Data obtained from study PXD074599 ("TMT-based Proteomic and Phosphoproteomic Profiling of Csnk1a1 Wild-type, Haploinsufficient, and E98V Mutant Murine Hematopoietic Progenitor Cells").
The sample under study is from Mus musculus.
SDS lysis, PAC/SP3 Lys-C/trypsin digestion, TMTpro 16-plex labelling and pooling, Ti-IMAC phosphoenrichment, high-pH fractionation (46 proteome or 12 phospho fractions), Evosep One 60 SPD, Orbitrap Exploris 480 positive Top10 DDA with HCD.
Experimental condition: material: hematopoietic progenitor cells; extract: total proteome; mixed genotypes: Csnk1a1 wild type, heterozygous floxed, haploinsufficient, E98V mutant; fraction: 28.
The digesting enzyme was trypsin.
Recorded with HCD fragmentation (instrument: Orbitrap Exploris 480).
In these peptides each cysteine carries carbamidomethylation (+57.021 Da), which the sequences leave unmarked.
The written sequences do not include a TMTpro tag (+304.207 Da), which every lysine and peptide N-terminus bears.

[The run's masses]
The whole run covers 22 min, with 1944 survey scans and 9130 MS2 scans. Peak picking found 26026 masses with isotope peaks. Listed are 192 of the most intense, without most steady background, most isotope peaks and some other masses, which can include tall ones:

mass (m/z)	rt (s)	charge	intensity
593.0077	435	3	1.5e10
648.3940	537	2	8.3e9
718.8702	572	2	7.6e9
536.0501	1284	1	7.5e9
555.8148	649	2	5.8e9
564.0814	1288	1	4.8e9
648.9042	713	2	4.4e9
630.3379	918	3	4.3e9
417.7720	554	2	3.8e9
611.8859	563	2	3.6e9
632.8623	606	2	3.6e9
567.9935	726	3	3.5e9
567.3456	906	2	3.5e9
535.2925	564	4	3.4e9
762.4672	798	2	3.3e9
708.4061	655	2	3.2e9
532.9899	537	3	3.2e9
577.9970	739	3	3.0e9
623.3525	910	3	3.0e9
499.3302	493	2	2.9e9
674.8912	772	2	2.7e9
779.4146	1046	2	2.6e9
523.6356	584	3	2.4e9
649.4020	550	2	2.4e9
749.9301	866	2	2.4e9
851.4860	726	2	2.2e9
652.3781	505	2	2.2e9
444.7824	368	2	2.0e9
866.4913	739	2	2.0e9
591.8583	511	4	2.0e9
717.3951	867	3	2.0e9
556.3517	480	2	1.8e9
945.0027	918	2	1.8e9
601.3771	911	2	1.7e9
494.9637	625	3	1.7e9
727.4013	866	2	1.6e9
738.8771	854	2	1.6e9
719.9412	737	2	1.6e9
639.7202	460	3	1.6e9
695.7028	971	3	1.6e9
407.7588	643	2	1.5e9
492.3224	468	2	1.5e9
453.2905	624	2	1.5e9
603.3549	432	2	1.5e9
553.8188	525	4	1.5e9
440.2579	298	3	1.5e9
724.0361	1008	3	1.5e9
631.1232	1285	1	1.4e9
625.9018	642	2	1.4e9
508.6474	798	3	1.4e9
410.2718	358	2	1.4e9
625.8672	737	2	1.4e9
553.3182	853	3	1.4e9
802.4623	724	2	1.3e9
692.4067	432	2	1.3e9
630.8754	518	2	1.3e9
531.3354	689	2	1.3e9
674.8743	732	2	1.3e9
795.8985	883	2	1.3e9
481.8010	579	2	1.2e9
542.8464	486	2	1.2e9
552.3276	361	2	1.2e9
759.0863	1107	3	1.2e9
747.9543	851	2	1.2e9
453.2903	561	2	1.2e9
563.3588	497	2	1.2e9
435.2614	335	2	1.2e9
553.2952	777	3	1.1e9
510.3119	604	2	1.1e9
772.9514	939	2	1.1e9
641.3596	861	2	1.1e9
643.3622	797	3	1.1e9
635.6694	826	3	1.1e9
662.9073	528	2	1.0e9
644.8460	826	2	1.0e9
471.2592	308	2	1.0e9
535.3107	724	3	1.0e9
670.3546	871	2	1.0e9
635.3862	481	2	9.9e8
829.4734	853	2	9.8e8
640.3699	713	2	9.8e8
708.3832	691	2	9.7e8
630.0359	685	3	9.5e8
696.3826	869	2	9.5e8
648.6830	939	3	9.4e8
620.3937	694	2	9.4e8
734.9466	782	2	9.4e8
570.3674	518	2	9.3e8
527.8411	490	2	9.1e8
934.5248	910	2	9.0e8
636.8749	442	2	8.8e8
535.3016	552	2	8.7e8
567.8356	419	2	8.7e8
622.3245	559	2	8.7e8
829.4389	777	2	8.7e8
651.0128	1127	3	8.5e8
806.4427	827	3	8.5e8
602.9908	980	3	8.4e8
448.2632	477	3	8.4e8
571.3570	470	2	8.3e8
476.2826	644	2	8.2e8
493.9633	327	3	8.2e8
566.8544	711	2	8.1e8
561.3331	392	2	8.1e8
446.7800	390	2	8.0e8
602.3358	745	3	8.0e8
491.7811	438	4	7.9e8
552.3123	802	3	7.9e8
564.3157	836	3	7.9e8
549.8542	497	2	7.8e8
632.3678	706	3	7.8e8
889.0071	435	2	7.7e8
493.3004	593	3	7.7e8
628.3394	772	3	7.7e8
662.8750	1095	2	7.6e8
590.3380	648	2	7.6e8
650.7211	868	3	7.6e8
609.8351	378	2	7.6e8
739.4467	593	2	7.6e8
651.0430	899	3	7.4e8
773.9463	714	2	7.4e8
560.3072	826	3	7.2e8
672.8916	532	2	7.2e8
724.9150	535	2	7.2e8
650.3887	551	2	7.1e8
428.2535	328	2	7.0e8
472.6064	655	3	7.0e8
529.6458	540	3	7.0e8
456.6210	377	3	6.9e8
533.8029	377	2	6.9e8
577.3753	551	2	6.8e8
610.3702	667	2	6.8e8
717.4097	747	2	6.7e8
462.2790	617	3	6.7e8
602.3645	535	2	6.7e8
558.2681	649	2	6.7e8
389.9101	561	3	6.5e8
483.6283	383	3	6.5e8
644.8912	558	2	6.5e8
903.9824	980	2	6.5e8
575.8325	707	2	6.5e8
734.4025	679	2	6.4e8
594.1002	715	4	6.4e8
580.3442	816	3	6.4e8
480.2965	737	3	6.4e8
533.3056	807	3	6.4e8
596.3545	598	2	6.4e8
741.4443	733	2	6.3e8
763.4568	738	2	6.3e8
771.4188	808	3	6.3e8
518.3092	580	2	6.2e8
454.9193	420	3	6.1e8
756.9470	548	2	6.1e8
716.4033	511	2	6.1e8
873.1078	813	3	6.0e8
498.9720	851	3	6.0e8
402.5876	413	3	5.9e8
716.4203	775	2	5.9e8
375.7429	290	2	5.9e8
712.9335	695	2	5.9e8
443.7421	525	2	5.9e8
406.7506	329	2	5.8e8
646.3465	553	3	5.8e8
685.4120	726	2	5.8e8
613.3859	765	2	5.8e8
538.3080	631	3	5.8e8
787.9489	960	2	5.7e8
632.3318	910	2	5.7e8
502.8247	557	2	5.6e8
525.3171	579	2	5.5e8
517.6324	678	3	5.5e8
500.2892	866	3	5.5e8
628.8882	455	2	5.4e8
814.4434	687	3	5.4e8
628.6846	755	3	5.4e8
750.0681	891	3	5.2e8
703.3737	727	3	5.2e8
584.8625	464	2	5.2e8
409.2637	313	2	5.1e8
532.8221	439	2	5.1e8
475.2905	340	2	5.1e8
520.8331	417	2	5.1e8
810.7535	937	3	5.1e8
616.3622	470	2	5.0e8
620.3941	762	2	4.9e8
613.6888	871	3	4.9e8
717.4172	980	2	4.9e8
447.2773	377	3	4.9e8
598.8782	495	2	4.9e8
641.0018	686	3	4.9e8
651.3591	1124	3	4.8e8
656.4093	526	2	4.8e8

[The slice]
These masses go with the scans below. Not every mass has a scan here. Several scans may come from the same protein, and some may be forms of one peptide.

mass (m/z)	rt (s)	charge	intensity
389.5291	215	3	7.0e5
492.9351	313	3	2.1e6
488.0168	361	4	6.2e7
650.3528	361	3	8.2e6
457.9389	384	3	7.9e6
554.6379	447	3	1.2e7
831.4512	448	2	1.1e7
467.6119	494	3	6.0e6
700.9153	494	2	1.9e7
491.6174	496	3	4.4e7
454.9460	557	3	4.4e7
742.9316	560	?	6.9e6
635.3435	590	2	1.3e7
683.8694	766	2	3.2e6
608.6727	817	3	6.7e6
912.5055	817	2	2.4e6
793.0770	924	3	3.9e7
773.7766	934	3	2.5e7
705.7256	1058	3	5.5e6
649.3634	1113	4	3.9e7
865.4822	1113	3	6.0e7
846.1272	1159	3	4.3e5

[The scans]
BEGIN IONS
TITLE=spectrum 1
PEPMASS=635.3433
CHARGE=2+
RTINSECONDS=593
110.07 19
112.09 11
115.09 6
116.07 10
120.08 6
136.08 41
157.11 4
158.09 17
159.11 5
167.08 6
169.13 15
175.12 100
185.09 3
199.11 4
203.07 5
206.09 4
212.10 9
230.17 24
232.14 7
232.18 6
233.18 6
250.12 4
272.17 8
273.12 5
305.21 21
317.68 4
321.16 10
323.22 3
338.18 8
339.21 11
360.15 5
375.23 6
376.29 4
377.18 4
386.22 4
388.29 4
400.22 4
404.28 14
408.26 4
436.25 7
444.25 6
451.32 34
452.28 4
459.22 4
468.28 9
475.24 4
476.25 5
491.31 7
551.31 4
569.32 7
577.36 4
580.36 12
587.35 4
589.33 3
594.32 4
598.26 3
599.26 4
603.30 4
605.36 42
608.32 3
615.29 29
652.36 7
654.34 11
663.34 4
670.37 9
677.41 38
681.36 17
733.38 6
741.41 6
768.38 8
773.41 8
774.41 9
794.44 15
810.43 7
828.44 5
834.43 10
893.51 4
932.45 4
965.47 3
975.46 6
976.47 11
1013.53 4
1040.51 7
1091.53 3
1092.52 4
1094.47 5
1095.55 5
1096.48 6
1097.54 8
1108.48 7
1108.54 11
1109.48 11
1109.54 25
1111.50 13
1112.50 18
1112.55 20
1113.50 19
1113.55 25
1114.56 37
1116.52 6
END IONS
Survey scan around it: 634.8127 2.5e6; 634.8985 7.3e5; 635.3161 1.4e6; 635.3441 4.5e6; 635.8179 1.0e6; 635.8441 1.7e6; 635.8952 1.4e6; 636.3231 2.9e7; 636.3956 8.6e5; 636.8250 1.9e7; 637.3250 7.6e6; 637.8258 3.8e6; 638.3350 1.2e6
Proposed sequence: MTGSLVSDR, probability 99%
Source protein: Histone acetyltransferase KAT5 (Kat5, Q8CHK4)
Identified fragments: 112.09 (imm R-NH3); 157.11 (y1-H2O); 158.09 (y1-NH3); 175.12 (y1); 273.12 (y2-NH3); 305.21 (intact tag); 360.15 (y3-NH3); 377.18 (y3); 408.26 (a1); 436.25 (b1); 459.22 (y4-NH3); 476.25 (y4); 589.33 (y5); 594.32 (b3); 663.34 (b4-H2O); 681.36 (b4); 733.38 (y7); 794.44 (b5); 834.43 (y8); 893.51 (b6)

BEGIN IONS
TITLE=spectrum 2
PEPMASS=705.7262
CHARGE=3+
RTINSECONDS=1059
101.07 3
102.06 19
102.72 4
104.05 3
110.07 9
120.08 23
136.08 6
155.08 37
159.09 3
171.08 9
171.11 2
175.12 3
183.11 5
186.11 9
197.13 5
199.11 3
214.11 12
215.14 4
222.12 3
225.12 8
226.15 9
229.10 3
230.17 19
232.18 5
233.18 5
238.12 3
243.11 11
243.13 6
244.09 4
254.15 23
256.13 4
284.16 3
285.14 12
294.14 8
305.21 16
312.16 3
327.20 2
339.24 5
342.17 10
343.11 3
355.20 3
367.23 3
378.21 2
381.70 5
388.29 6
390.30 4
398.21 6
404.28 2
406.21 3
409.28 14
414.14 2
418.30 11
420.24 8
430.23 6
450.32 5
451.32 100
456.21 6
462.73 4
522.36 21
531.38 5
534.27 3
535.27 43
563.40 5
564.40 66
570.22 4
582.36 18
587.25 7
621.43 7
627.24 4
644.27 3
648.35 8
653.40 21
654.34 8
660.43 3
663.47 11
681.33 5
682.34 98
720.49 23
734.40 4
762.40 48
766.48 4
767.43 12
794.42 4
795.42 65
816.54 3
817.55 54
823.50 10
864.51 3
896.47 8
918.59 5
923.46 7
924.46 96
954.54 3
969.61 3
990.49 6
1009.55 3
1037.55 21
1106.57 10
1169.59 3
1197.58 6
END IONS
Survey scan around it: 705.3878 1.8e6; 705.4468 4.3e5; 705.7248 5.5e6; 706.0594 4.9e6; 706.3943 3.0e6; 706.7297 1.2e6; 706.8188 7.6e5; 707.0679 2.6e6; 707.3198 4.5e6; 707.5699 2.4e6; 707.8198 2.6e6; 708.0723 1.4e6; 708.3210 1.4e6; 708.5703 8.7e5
Proposed sequence: DDFIELCTPGVIK, probability 99%
Source protein: Glucocorticoid receptor (Nr3c1, P06537)
Identified fragments: 102.06 (imm E); 120.08 (imm F); 155.08 (int PG); 171.11 (int TP-CO); 199.11 (int TP); 215.14 (int IE-CO); 225.12 (int IE-H2O); 238.12 (int TPG-H2O); 243.13 (int IE); 254.15 (int PGV); 256.13 (int TPG); 305.21 (intact tag); 355.20 (int TPGV); 367.23 (int PGVI); 409.28 (y5^2); 420.24 (b1); 451.32 (y1); 535.27 (b2); 564.40 (y2); 654.34 (a3); 663.47 (y3); 682.34 (b3); 720.49 (y4); 767.43 (a4); 795.42 (b4); 817.55 (y5); 896.47 (a5); 918.59 (y6); 924.46 (b5); 1009.55 (a6); 1037.55 (b6); 1169.59 (a7); 1197.58 (b7)

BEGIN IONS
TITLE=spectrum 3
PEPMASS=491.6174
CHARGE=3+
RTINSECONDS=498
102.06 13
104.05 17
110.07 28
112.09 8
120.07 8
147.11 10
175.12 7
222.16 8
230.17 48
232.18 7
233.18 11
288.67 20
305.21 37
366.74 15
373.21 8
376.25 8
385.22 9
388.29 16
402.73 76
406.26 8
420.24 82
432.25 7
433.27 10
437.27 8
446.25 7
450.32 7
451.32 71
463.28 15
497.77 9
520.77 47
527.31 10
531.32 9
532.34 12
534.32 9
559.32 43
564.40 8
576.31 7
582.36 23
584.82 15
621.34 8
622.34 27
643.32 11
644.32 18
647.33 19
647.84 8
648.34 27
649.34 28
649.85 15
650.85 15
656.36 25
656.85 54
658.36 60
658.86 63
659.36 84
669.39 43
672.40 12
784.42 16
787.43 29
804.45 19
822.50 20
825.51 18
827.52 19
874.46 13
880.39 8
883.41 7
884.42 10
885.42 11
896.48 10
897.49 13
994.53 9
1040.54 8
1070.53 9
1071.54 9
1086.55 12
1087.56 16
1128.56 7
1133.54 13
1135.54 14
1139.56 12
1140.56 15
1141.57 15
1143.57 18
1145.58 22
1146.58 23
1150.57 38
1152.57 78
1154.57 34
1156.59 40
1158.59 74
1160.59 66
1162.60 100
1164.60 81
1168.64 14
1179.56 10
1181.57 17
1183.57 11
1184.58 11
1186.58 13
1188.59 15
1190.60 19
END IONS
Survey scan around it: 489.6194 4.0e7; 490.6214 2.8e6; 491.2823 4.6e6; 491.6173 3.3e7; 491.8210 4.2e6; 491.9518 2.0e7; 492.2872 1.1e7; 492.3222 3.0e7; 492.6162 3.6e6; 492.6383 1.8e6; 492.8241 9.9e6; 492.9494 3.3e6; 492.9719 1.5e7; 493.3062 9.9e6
Proposed sequence: DRLDSMK, probability 99%
Source protein: PAX3- and PAX7-binding protein 1 (Paxbp1, P58501)
Identified fragments: 104.05 (imm M); 112.09 (imm R-NH3); 288.67 (b2^2); 305.21 (intact tag); 385.22 (int RLD); 402.73 (b4^2); 420.24 (b1); 446.25 (b5^2); 451.32 (y1); 527.31 (y6^2); 559.32 (b2-NH3); 582.36 (y2); 669.39 (y3); 672.40 (b3-NH3); 784.42 (y4); 787.43 (b4-NH3); 804.45 (b4); 874.46 (b5-NH3)

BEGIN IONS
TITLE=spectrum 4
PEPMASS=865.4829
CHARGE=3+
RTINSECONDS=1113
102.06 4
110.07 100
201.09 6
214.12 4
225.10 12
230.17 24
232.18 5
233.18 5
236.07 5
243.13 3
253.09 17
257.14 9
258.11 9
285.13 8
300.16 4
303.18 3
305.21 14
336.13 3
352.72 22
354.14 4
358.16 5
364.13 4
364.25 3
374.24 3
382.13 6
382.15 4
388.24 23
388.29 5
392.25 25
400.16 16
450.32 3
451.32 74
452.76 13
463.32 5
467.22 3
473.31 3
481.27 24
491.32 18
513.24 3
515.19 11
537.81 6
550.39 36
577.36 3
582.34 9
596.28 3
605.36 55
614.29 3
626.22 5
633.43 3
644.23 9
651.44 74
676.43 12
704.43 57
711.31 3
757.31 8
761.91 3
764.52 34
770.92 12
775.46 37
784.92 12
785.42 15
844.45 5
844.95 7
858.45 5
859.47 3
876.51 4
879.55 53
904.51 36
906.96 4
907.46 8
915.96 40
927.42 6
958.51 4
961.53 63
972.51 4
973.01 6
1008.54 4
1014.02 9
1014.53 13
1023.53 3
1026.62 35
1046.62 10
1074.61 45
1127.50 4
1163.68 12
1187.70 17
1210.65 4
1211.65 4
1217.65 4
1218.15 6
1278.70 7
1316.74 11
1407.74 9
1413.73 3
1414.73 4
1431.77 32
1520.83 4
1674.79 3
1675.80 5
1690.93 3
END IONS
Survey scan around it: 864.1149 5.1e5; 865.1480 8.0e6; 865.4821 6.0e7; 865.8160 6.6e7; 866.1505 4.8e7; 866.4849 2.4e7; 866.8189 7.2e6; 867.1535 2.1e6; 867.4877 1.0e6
Proposed sequence: SVNVAEGLIEDHFDITVK, probability 99%
Source protein: Endoplasmic reticulum aminopeptidase 1 (Erap1, Q9EQH2)
Identified fragments: 102.06 (imm E); 110.07 (imm H); 201.09 (int AE); 214.12 (int VN); 225.10 (int DH-CO); 243.13 (int IE); 253.09 (int DH); 257.14 (int HF-CO); 258.11 (int AEG); 285.13 (int HF); 300.16 (int VAE); 305.21 (intact tag); 358.16 (int IED); 364.13 (int EDH-H2O); 364.25 (a1); 382.13 (int EDH); 392.25 (b1); 400.16 (int DHF); 451.32 (y1); 463.32 (a2); 473.31 (b2-H2O); 491.32 (b2); 513.24 (int HFDI); 515.19 (int DHFD); 550.39 (y2); 577.36 (a3); 582.34 (y7^2); 605.36 (b3); 633.43 (y3-H2O); 651.44 (y3); 676.43 (a4); 704.43 (b4); 764.52 (y4); 775.46 (b5); 784.92 (b12^2); 785.42 (b12^2 M+1); 858.45 (b13^2); 859.47 (prec-H2O^3); 876.51 (a6); 879.55 (y5); 904.51 (b6); 906.96 (b14-H2O^2); 907.46 (b14-NH3^2); 915.96 (b14^2); 961.53 (b7); 972.51 (b15^2); 973.01 (b15^2 M+1); 1014.02 (b16-H2O^2); 1014.53 (b16-NH3^2); 1026.62 (y6); 1046.62 (a8); 1074.61 (b8); 1163.68 (y7); 1187.70 (b9); 1278.70 (y8); 1316.74 (b10); 1407.74 (y9); 1414.73 (b11-NH3); 1431.77 (b11); 1520.83 (y10); 1690.93 (y12)

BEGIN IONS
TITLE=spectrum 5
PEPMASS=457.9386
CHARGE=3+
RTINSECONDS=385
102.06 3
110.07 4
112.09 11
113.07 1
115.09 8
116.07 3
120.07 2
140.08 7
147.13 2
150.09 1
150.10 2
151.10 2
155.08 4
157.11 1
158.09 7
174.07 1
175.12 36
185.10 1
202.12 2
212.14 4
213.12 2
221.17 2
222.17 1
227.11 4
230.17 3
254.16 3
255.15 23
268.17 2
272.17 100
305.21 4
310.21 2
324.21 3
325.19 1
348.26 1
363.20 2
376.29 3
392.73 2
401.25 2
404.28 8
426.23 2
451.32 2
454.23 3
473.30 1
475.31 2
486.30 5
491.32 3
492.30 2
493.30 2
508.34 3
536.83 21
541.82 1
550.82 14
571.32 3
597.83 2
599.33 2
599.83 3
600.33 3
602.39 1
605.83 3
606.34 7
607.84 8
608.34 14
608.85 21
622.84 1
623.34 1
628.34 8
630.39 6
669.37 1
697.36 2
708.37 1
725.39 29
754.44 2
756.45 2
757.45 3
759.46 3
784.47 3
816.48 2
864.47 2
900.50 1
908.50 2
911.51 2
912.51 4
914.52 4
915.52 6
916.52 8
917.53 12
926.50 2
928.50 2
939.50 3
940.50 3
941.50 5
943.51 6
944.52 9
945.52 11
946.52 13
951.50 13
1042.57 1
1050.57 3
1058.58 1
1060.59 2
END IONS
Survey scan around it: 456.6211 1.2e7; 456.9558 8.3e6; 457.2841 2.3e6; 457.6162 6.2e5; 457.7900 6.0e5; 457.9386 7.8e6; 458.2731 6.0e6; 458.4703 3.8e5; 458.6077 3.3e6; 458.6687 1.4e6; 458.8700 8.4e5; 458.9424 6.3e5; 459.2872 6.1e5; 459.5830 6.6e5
Proposed sequence: VSRPGLGEPR, probability 99%
Source protein: Histocompatibility 2, K1, K region (H2-K1, G3UXW2) (or a close relative)
Identified fragments: 102.06 (imm E); 112.09 (imm R-NH3); 155.08 (int PG); 157.11 (y1-H2O); 158.09 (y1-NH3); 175.12 (y1); 254.16 (y2-H2O); 255.15 (y2-NH3); 268.17 (int PGL); 272.17 (y2); 305.21 (intact tag); 324.21 (b3^2); 325.19 (int PGLG); 363.20 (y7^2); 376.29 (a1); 392.73 (b5-NH3^2); 401.25 (b5^2); 404.28 (b1); 454.23 (int PGLGE); 473.30 (b2-H2O); 486.30 (b7^2); 491.32 (b2); 541.82 (b8-H2O^2); 550.82 (b8^2); 571.32 (y5); 628.34 (y6); 630.39 (b3-NH3); 708.37 (y7-NH3); 725.39 (y7); 784.47 (b5-NH3); 864.47 (y8-NH3); 951.50 (y9-NH3)

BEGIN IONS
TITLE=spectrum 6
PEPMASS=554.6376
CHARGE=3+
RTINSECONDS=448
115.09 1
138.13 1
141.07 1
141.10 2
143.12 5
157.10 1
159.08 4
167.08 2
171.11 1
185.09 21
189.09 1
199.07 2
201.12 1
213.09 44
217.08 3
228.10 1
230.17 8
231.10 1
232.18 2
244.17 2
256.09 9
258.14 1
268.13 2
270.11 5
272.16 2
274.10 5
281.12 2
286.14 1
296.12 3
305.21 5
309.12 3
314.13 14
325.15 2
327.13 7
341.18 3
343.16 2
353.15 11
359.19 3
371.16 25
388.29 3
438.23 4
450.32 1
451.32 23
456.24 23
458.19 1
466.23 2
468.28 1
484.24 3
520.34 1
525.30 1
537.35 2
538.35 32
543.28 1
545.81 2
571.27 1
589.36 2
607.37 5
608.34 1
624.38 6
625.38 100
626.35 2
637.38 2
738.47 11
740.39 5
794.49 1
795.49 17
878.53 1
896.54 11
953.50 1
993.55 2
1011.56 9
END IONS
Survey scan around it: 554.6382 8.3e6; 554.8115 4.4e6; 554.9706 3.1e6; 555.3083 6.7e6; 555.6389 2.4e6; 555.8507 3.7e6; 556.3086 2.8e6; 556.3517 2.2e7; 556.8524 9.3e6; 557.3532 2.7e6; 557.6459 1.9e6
Proposed sequence: YGTNPSTGEK, probability 90%
Source protein: RING-type E3 ubiquitin-protein ligase PPIL2 (Ppil2, Q9D787)
Identified fragments: 305.21 (intact tag); 451.32 (y1); 468.28 (b1); 525.30 (b2); 608.34 (b3-H2O); 626.35 (b3); 637.38 (y3); 740.39 (b4)

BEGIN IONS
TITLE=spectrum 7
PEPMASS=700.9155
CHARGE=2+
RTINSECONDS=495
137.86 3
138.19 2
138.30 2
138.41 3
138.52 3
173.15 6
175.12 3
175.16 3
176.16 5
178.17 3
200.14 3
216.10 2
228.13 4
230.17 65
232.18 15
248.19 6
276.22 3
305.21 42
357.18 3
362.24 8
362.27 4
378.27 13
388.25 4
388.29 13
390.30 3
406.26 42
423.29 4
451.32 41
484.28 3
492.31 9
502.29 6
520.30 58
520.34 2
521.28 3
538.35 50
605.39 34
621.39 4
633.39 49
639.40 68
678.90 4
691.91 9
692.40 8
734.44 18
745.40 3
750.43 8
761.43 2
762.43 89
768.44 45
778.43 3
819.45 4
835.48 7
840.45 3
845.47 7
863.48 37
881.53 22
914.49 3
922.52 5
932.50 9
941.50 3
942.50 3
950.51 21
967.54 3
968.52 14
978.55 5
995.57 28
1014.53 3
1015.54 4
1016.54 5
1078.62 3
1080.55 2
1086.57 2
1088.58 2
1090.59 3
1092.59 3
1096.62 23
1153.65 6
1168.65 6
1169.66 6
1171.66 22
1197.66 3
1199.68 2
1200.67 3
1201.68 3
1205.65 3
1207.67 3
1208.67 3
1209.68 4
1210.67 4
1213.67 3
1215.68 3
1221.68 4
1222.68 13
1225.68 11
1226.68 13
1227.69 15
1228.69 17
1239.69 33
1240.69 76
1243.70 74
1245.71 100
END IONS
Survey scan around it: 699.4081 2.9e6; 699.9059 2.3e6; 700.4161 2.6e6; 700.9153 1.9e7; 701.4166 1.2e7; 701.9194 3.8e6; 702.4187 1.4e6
Proposed sequence: TNLETSK, probability 99%
Source protein: Non-structural maintenance of chromosomes element 3 homolog (Nsmce3, Q9CPR8)
Identified fragments: 200.14 (int NL-CO); 228.13 (int NL); 305.21 (intact tag); 357.18 (int NLE); 378.27 (a1); 406.26 (b1); 451.32 (y1); 492.31 (a2); 502.29 (b2-H2O); 520.30 (b2); 520.34 (y2-H2O); 538.35 (y2); 605.39 (a3); 621.39 (y3-H2O); 633.39 (b3); 639.40 (y3); 691.91 (prec-H2O^2); 692.40 (prec-NH3^2); 734.44 (a4); 745.40 (b4-NH3); 750.43 (y4-H2O); 762.43 (b4); 768.44 (y4); 835.48 (a5); 845.47 (b5-H2O); 863.48 (b5); 881.53 (y5); 922.52 (a6); 932.50 (b6-H2O); 950.51 (b6); 978.55 (y6-NH3); 995.57 (y6)

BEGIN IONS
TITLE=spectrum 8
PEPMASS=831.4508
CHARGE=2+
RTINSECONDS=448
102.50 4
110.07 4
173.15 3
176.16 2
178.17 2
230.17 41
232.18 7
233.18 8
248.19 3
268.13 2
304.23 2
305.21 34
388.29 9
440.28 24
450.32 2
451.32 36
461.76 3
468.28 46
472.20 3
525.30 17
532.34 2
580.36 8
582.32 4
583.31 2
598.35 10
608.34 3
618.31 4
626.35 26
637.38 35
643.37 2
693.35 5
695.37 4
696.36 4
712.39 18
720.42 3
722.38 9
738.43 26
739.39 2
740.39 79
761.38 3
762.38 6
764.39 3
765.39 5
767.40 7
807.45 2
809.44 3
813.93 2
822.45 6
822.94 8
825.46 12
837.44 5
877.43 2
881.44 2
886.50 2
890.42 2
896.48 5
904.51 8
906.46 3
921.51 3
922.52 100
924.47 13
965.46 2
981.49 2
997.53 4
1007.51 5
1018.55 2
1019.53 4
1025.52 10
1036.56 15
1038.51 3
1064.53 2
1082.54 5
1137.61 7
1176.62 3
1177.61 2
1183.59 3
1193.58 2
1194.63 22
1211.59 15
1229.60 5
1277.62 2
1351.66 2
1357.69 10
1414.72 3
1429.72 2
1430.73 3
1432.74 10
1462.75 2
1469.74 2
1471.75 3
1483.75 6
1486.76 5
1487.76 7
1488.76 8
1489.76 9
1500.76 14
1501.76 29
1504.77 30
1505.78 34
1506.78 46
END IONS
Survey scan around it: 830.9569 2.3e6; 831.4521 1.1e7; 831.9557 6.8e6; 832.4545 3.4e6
Same neutral mass as scan 6, at another charge and at about the same time. The peaks in common include scan 6's b1, b2, b3, b4, y1 and y3.
Proposed sequence: YGTNPSTGEK, probability 99%
Source protein: RING-type E3 ubiquitin-protein ligase PPIL2 (Ppil2, Q9D787)
Identified fragments: 305.21 (intact tag); 440.28 (a1); 451.32 (y1); 461.76 (y6^2); 468.28 (b1); 472.20 (int PSTGE); 525.30 (b2); 580.36 (y2); 598.35 (a3); 608.34 (b3-H2O); 626.35 (b3); 637.38 (y3); 712.39 (a4); 720.42 (y4-H2O); 722.38 (b4-H2O); 738.43 (y4); 740.39 (b4); 807.45 (y5-H2O); 809.44 (a5); 822.45 (prec-H2O^2); 822.94 (prec-NH3^2); 825.46 (y5); 837.44 (b5); 896.48 (a6); 904.51 (y6-H2O); 906.46 (b6-H2O); 922.52 (y6); 924.47 (b6); 997.53 (a7); 1007.51 (b7-H2O); 1018.55 (y7-H2O); 1019.53 (y7-NH3); 1025.52 (b7); 1036.56 (y7); 1064.53 (b8-H2O); 1082.54 (b8); 1137.61 (y8); 1176.62 (y9-H2O); 1177.61 (y9-NH3); 1183.59 (a9); 1193.58 (b9-H2O); 1194.63 (y9); 1211.59 (b9)

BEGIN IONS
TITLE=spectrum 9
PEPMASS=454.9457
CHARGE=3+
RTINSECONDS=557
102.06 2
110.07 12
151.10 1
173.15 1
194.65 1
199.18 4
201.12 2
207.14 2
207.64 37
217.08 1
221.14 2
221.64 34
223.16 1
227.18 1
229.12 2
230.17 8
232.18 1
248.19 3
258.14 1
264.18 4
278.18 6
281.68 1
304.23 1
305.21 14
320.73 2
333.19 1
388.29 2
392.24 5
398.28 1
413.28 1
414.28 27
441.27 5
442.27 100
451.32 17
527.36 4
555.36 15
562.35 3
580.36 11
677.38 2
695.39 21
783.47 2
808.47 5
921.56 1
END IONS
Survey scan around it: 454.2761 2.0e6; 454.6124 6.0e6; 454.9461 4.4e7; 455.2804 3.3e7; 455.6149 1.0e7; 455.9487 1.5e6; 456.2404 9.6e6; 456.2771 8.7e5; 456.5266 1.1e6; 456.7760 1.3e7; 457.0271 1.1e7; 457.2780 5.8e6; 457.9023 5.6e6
Proposed sequence: LPNGPEK, probability 85%
Source protein: Adenomatous polyposis coli protein 2 (Apc2, Q9Z1K7)
Identified fragments: 102.06 (imm E); 281.68 (y2-H2O^2); 305.21 (intact tag); 451.32 (y1); 562.35 (y2-H2O); 580.36 (y2); 783.47 (b5)

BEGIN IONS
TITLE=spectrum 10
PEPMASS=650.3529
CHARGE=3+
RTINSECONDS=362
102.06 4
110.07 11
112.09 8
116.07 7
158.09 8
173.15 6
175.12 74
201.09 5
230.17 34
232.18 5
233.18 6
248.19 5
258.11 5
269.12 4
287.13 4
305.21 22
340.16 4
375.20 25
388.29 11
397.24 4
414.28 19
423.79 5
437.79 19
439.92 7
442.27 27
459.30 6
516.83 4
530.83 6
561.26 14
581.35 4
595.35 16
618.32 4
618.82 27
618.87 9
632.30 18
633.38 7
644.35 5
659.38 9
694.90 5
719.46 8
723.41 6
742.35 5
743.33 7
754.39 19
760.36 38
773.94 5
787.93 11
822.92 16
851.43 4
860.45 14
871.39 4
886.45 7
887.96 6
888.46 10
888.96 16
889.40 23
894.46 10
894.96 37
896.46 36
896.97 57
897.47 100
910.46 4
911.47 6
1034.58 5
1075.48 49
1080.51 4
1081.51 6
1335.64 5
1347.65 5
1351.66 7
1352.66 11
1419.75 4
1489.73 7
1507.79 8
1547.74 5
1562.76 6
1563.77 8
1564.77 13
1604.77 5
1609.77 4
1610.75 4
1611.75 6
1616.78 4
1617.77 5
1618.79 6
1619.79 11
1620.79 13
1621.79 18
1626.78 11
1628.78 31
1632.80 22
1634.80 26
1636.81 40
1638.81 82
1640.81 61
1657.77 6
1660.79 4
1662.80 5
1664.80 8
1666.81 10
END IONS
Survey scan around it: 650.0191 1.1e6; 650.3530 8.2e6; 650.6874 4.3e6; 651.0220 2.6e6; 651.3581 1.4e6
Proposed sequence: HKWEQAGEAER, probability 99%
Source protein: Histocompatibility 2, K1, K region (H2-K1, G3UXW2)
Identified fragments: 102.06 (imm E); 110.07 (imm H); 112.09 (imm R-NH3); 158.09 (y1-NH3); 175.12 (y1); 258.11 (int AGE); 287.13 (y2-NH3); 305.21 (intact tag); 375.20 (y3); 414.28 (a1); 437.79 (b2^2); 442.27 (b1); 530.83 (b3^2); 561.26 (y5); 595.35 (b4^2); 632.30 (y6); 644.35 (prec-H2O^3); 659.38 (b5^2); 694.90 (b6^2); 723.41 (b7^2); 742.35 (y7-H2O); 743.33 (y7-NH3); 754.39 (y10^2); 760.36 (y7); 787.93 (b8^2); 871.39 (y8-H2O); 889.40 (y8); 1075.48 (y9); 1507.79 (y10)

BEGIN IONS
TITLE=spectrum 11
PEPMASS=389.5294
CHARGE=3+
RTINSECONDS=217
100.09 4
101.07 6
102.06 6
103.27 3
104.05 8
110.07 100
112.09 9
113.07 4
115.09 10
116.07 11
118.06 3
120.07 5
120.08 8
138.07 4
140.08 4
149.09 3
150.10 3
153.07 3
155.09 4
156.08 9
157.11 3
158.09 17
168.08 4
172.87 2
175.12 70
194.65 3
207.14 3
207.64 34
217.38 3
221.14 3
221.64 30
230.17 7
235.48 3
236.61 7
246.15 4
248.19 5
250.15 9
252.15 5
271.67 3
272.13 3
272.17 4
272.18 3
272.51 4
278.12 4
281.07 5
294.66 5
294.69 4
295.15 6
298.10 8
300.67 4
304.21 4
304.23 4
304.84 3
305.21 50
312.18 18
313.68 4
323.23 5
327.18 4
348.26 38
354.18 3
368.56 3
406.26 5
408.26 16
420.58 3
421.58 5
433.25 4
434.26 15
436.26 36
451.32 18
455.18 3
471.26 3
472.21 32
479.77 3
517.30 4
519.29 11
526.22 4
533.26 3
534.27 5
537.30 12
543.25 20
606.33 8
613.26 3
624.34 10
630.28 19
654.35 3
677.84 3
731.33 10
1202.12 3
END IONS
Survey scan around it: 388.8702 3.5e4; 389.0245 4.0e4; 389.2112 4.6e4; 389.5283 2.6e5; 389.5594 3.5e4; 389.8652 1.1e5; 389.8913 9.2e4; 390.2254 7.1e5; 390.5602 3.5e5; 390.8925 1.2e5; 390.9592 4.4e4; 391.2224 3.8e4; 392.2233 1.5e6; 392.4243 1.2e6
Proposed sequence: MTSACHR, probability 99%
Source protein: Mitochondrial import inner membrane translocase subunit Tim10 (Timm10, P62073)
Identified fragments: 104.05 (imm M); 110.07 (imm H); 112.09 (imm R-NH3); 157.11 (y1-H2O); 158.09 (y1-NH3); 175.12 (y1); 236.61 (y3^2); 272.13 (y4^2); 295.15 (y2-NH3); 298.10 (int CH); 305.21 (intact tag); 312.18 (y2); 408.26 (a1); 436.26 (b1); 455.18 (y3-NH3); 472.21 (y3); 519.29 (b2-H2O); 526.22 (y4-NH3); 537.30 (b2); 543.25 (y4); 606.33 (b3-H2O); 613.26 (y5-NH3); 624.34 (b3); 630.28 (y5); 731.33 (y6)

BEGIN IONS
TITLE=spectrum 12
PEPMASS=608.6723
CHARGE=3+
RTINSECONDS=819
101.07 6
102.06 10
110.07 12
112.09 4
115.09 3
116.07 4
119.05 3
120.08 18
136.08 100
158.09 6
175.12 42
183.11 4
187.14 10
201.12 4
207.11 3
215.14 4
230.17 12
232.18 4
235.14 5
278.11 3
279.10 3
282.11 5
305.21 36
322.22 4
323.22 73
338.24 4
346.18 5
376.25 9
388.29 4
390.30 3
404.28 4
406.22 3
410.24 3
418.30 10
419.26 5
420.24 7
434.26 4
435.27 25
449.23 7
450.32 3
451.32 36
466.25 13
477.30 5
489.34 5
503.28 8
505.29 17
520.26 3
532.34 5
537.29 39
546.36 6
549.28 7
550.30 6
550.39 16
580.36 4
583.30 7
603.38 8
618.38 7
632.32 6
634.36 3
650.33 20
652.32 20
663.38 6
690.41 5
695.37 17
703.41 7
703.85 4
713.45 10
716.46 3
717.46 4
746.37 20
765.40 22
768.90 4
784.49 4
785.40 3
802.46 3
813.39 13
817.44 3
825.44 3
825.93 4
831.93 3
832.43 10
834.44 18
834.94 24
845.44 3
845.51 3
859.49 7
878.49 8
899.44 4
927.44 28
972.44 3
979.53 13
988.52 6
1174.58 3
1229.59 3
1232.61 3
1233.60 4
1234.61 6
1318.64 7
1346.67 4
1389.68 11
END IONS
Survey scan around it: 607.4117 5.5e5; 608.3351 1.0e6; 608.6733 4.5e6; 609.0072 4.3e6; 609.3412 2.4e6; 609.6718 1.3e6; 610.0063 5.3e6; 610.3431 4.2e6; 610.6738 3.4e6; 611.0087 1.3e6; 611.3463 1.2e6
Proposed sequence: LAGSGEGERLDFLR, probability 90%
Source protein: Geranylgeranyl transferase type-1 subunit beta (Pggt1b, Q8BUY9)
Identified fragments: 102.06 (imm E); 112.09 (imm R-NH3); 120.08 (imm F); 158.09 (y1-NH3); 175.12 (y1); 305.21 (intact tag); 390.30 (a1); 410.24 (y6^2); 418.30 (b1); 435.27 (y3); 466.25 (y7-NH3^2); 489.34 (b2); 503.28 (y8^2); 546.36 (b3); 550.30 (y4); 663.38 (y5); 690.41 (b5); 695.37 (b11^2); 703.85 (y13^2); 768.90 (b12^2); 802.46 (y6-NH3); 825.44 (b13^2); 988.52 (y8-NH3); 1174.58 (y10-NH3); 1318.64 (y12-NH3); 1389.68 (y13-NH3)

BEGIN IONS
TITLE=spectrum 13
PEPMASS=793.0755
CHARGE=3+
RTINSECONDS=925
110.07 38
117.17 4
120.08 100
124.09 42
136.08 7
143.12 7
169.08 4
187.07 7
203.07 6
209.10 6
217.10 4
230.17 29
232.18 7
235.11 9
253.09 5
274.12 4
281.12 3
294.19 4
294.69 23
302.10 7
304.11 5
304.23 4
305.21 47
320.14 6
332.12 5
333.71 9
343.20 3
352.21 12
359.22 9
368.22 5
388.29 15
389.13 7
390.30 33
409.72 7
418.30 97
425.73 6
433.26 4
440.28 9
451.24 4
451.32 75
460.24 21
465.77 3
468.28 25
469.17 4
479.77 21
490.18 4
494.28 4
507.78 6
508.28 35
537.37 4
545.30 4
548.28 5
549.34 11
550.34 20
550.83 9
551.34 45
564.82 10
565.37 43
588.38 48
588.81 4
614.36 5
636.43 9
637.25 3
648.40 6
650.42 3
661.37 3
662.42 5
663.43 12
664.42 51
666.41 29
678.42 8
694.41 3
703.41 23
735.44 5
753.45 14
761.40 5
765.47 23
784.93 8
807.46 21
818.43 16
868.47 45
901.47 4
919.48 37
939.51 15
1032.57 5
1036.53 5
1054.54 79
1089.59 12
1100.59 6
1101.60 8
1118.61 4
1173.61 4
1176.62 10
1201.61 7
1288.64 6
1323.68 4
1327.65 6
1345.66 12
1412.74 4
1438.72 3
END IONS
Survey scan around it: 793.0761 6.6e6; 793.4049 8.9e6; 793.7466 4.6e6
Proposed sequence: no confident match

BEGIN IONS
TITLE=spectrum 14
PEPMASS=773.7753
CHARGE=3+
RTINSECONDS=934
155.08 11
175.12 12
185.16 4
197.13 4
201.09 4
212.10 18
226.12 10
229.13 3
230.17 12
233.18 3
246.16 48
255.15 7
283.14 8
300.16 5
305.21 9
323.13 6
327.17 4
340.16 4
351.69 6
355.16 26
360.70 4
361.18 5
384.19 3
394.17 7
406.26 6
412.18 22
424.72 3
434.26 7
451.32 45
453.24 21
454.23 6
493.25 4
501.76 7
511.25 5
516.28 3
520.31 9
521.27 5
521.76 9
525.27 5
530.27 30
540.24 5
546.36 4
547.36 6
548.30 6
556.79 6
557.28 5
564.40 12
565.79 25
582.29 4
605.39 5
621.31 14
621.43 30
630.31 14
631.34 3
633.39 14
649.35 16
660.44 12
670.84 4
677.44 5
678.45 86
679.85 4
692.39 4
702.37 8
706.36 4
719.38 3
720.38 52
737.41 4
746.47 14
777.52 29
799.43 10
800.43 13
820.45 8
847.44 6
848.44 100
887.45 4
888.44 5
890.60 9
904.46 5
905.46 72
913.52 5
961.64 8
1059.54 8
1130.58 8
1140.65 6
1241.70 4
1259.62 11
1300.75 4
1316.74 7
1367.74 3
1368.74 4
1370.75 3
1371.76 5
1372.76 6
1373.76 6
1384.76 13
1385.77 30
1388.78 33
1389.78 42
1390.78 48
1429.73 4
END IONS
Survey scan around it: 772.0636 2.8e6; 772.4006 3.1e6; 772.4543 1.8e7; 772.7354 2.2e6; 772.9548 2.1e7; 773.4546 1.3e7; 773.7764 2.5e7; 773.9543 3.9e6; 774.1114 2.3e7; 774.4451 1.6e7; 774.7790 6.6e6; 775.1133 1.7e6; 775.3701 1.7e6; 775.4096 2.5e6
Proposed sequence: ENTAQGPGAEVALVGGLK, probability 99%
Source protein: Protein angel homolog 2 (Angel2, Q8K1C0)
Identified fragments: 155.08 (int GP); 201.09 (int AE); 212.10 (int GPG); 226.12 (int PGA); 283.14 (int QGP); 300.16 (int AEV); 305.21 (intact tag); 340.16 (int QGPG); 355.16 (int PGAE); 406.26 (a1); 434.26 (b1); 451.32 (y1); 454.23 (int PGAEV); 520.31 (a2); 525.27 (int PGAEVA); 548.30 (b2); 564.40 (y2); 621.43 (y3); 631.34 (b3-H2O); 649.35 (b3); 678.45 (y4); 692.39 (a4); 702.37 (b4-H2O); 720.38 (b4); 777.52 (y5); 820.45 (a5); 848.44 (b5); 887.45 (b6-H2O); 888.44 (b6-NH3); 890.60 (y6); 905.46 (b6); 961.64 (y7); 1059.54 (b8); 1130.58 (b9); 1259.62 (b10); 1429.73 (b12)

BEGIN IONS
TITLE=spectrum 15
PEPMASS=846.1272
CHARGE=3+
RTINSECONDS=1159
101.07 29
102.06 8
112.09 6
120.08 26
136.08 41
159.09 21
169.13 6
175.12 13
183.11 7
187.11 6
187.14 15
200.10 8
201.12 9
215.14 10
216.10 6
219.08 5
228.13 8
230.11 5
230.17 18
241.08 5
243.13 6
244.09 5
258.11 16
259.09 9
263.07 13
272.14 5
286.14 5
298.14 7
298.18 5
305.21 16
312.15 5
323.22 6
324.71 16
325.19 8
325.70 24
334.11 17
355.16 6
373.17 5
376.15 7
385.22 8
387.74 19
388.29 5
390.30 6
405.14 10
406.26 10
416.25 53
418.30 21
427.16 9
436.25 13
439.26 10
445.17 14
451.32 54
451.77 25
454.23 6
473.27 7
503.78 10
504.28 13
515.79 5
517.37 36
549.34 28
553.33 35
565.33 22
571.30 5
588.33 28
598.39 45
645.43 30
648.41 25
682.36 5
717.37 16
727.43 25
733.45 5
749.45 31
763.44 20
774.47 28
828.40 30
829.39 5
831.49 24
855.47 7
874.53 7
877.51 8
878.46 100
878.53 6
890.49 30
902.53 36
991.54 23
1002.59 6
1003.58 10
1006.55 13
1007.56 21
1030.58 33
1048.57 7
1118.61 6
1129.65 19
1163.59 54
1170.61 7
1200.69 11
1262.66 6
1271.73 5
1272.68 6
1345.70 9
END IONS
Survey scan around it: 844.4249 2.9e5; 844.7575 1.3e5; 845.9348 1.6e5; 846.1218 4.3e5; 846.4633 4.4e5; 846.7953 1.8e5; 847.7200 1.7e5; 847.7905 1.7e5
Proposed sequence: LVQEGAQVAAM(ox)DLYEFK, probability 99%
Source protein: DNA dC->dU-editing enzyme APOBEC-3 (Apobec3, Q99J72)
Identified fragments: 101.07 (imm Q); 102.06 (imm E); 120.08 (imm F); 136.08 (imm Y); 258.11 (int EGA); 305.21 (intact tag); 334.11 (int AM(ox)D); 376.15 (int M(ox)DL); 390.30 (a1); 405.14 (int AAM(ox)D); 418.30 (b1); 451.32 (y1); 517.37 (b2); 598.39 (y2); 645.43 (b3); 727.43 (y3); 774.47 (b4); 831.49 (b5); 874.53 (a6); 890.49 (y4); 902.53 (b6); 1002.59 (a7); 1003.58 (y5); 1030.58 (b7); 1118.61 (y6); 1129.65 (b8); 1200.69 (b9); 1271.73 (b10); 1272.68 (y8-CH4SO)

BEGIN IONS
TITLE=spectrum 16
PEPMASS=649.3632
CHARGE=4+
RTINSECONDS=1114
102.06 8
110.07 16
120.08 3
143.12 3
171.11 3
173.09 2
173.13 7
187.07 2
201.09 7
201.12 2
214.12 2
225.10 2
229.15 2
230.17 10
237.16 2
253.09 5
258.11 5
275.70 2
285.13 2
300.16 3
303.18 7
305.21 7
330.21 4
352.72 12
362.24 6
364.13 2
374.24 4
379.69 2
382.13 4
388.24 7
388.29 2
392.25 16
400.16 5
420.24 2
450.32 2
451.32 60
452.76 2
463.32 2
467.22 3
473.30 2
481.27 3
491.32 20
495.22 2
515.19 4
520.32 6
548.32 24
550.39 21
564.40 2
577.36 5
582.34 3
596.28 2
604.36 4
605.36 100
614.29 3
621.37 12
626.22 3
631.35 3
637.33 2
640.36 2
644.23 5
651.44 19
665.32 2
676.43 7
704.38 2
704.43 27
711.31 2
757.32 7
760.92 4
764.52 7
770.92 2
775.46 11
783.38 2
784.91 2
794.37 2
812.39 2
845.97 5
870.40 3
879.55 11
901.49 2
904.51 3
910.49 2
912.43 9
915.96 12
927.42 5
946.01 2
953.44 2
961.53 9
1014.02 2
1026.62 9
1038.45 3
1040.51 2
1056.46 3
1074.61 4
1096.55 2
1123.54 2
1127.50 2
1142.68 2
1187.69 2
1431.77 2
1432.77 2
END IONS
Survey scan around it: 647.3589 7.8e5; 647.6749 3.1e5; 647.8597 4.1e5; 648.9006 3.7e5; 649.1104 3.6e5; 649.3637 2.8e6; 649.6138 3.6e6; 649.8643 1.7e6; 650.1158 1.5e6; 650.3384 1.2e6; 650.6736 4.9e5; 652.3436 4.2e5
Same neutral mass as scan 4, at another charge and at about the same time. Shared peaks include scan 4's b14^2, y1, y2, y3, y4, y5, y6 and y7^2.
Proposed sequence: SVNVAEGLIEDHFDITVK, probability 99%
Source protein: Endoplasmic reticulum aminopeptidase 1 (Erap1, Q9EQH2)
Identified fragments: 102.06 (imm E); 110.07 (imm H); 120.08 (imm F); 143.12 (int VA-CO); 171.11 (int VA); 173.09 (int AE-CO); 173.13 (int TV-CO); 187.07 (int EG); 201.09 (int AE); 201.12 (int TV); 214.12 (int VN); 225.10 (int DH-CO); 253.09 (int DH); 258.11 (int AEG); 275.70 (y2^2); 285.13 (int HF); 300.16 (int VAE); 305.21 (intact tag); 364.13 (int EDH-H2O); 382.13 (int EDH); 392.25 (b1); 400.16 (int DHF); 451.32 (y1); 463.32 (a2); 473.30 (b2-H2O); 491.32 (b2); 495.22 (int IEDH); 515.19 (int DHFD); 550.39 (y2); 577.36 (a3); 582.34 (y7^2); 605.36 (b3); 651.44 (y3); 676.43 (a4); 704.38 (y9^2); 704.43 (b4); 760.92 (y10^2); 764.52 (y4); 775.46 (b5); 784.91 (b12^2); 845.97 (y12^2); 879.55 (y5); 901.49 (y13-H2O^2); 904.51 (b6); 910.49 (y13^2); 915.96 (b14^2); 946.01 (y14^2); 961.53 (b7); 1014.02 (b16-H2O^2); 1026.62 (y6); 1074.61 (b8); 1187.69 (b9); 1431.77 (b11); 1432.77 (b11 M+1)

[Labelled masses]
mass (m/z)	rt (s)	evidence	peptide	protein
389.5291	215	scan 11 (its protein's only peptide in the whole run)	MTSACHR	Timm10 (rests on one peptide)
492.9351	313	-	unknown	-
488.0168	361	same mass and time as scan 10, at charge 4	HKWEQAGEAER	H2-K1
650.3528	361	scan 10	HKWEQAGEAER	H2-K1
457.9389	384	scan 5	VSRPGLGEPR	H2-K1 (or a close relative)
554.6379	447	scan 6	YGTNPSTGEK	Ppil2
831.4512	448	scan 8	YGTNPSTGEK	Ppil2
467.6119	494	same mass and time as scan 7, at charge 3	TNLETSK	Nsmce3
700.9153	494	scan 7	TNLETSK	Nsmce3
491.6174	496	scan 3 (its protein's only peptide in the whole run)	DRLDSMK	Paxbp1 (rests on one peptide)
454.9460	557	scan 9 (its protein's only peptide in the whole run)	LPNGPEK	Apc2 (rests on one peptide)
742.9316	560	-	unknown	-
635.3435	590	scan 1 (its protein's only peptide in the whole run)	MTGSLVSDR	Kat5 (rests on one peptide)
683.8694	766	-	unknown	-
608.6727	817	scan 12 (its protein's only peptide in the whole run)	LAGSGEGERLDFLR	Pggt1b (rests on one peptide)
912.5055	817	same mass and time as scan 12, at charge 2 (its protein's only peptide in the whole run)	LAGSGEGERLDFLR	Pggt1b (rests on one peptide)
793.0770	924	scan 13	unknown	-
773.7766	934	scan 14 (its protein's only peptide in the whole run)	ENTAQGPGAEVALVGGLK	Angel2 (rests on one peptide)
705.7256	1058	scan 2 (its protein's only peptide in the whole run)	DDFIELCTPGVIK	Nr3c1 (rests on one peptide)
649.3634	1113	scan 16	SVNVAEGLIEDHFDITVK	Erap1
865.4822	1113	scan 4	SVNVAEGLIEDHFDITVK	Erap1
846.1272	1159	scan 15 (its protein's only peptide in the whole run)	LVQEGAQVAAM(ox)DLYEFK	Apobec3 (rests on one peptide)

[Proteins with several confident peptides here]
- Scans 5 and 10: 2 peptides of Histocompatibility 2, K1, K region (H2-K1, G3UXW2). These scans cover residues 53-62 and 186-196 of its 289 residues. 1 of the peptides could also come from a close relative.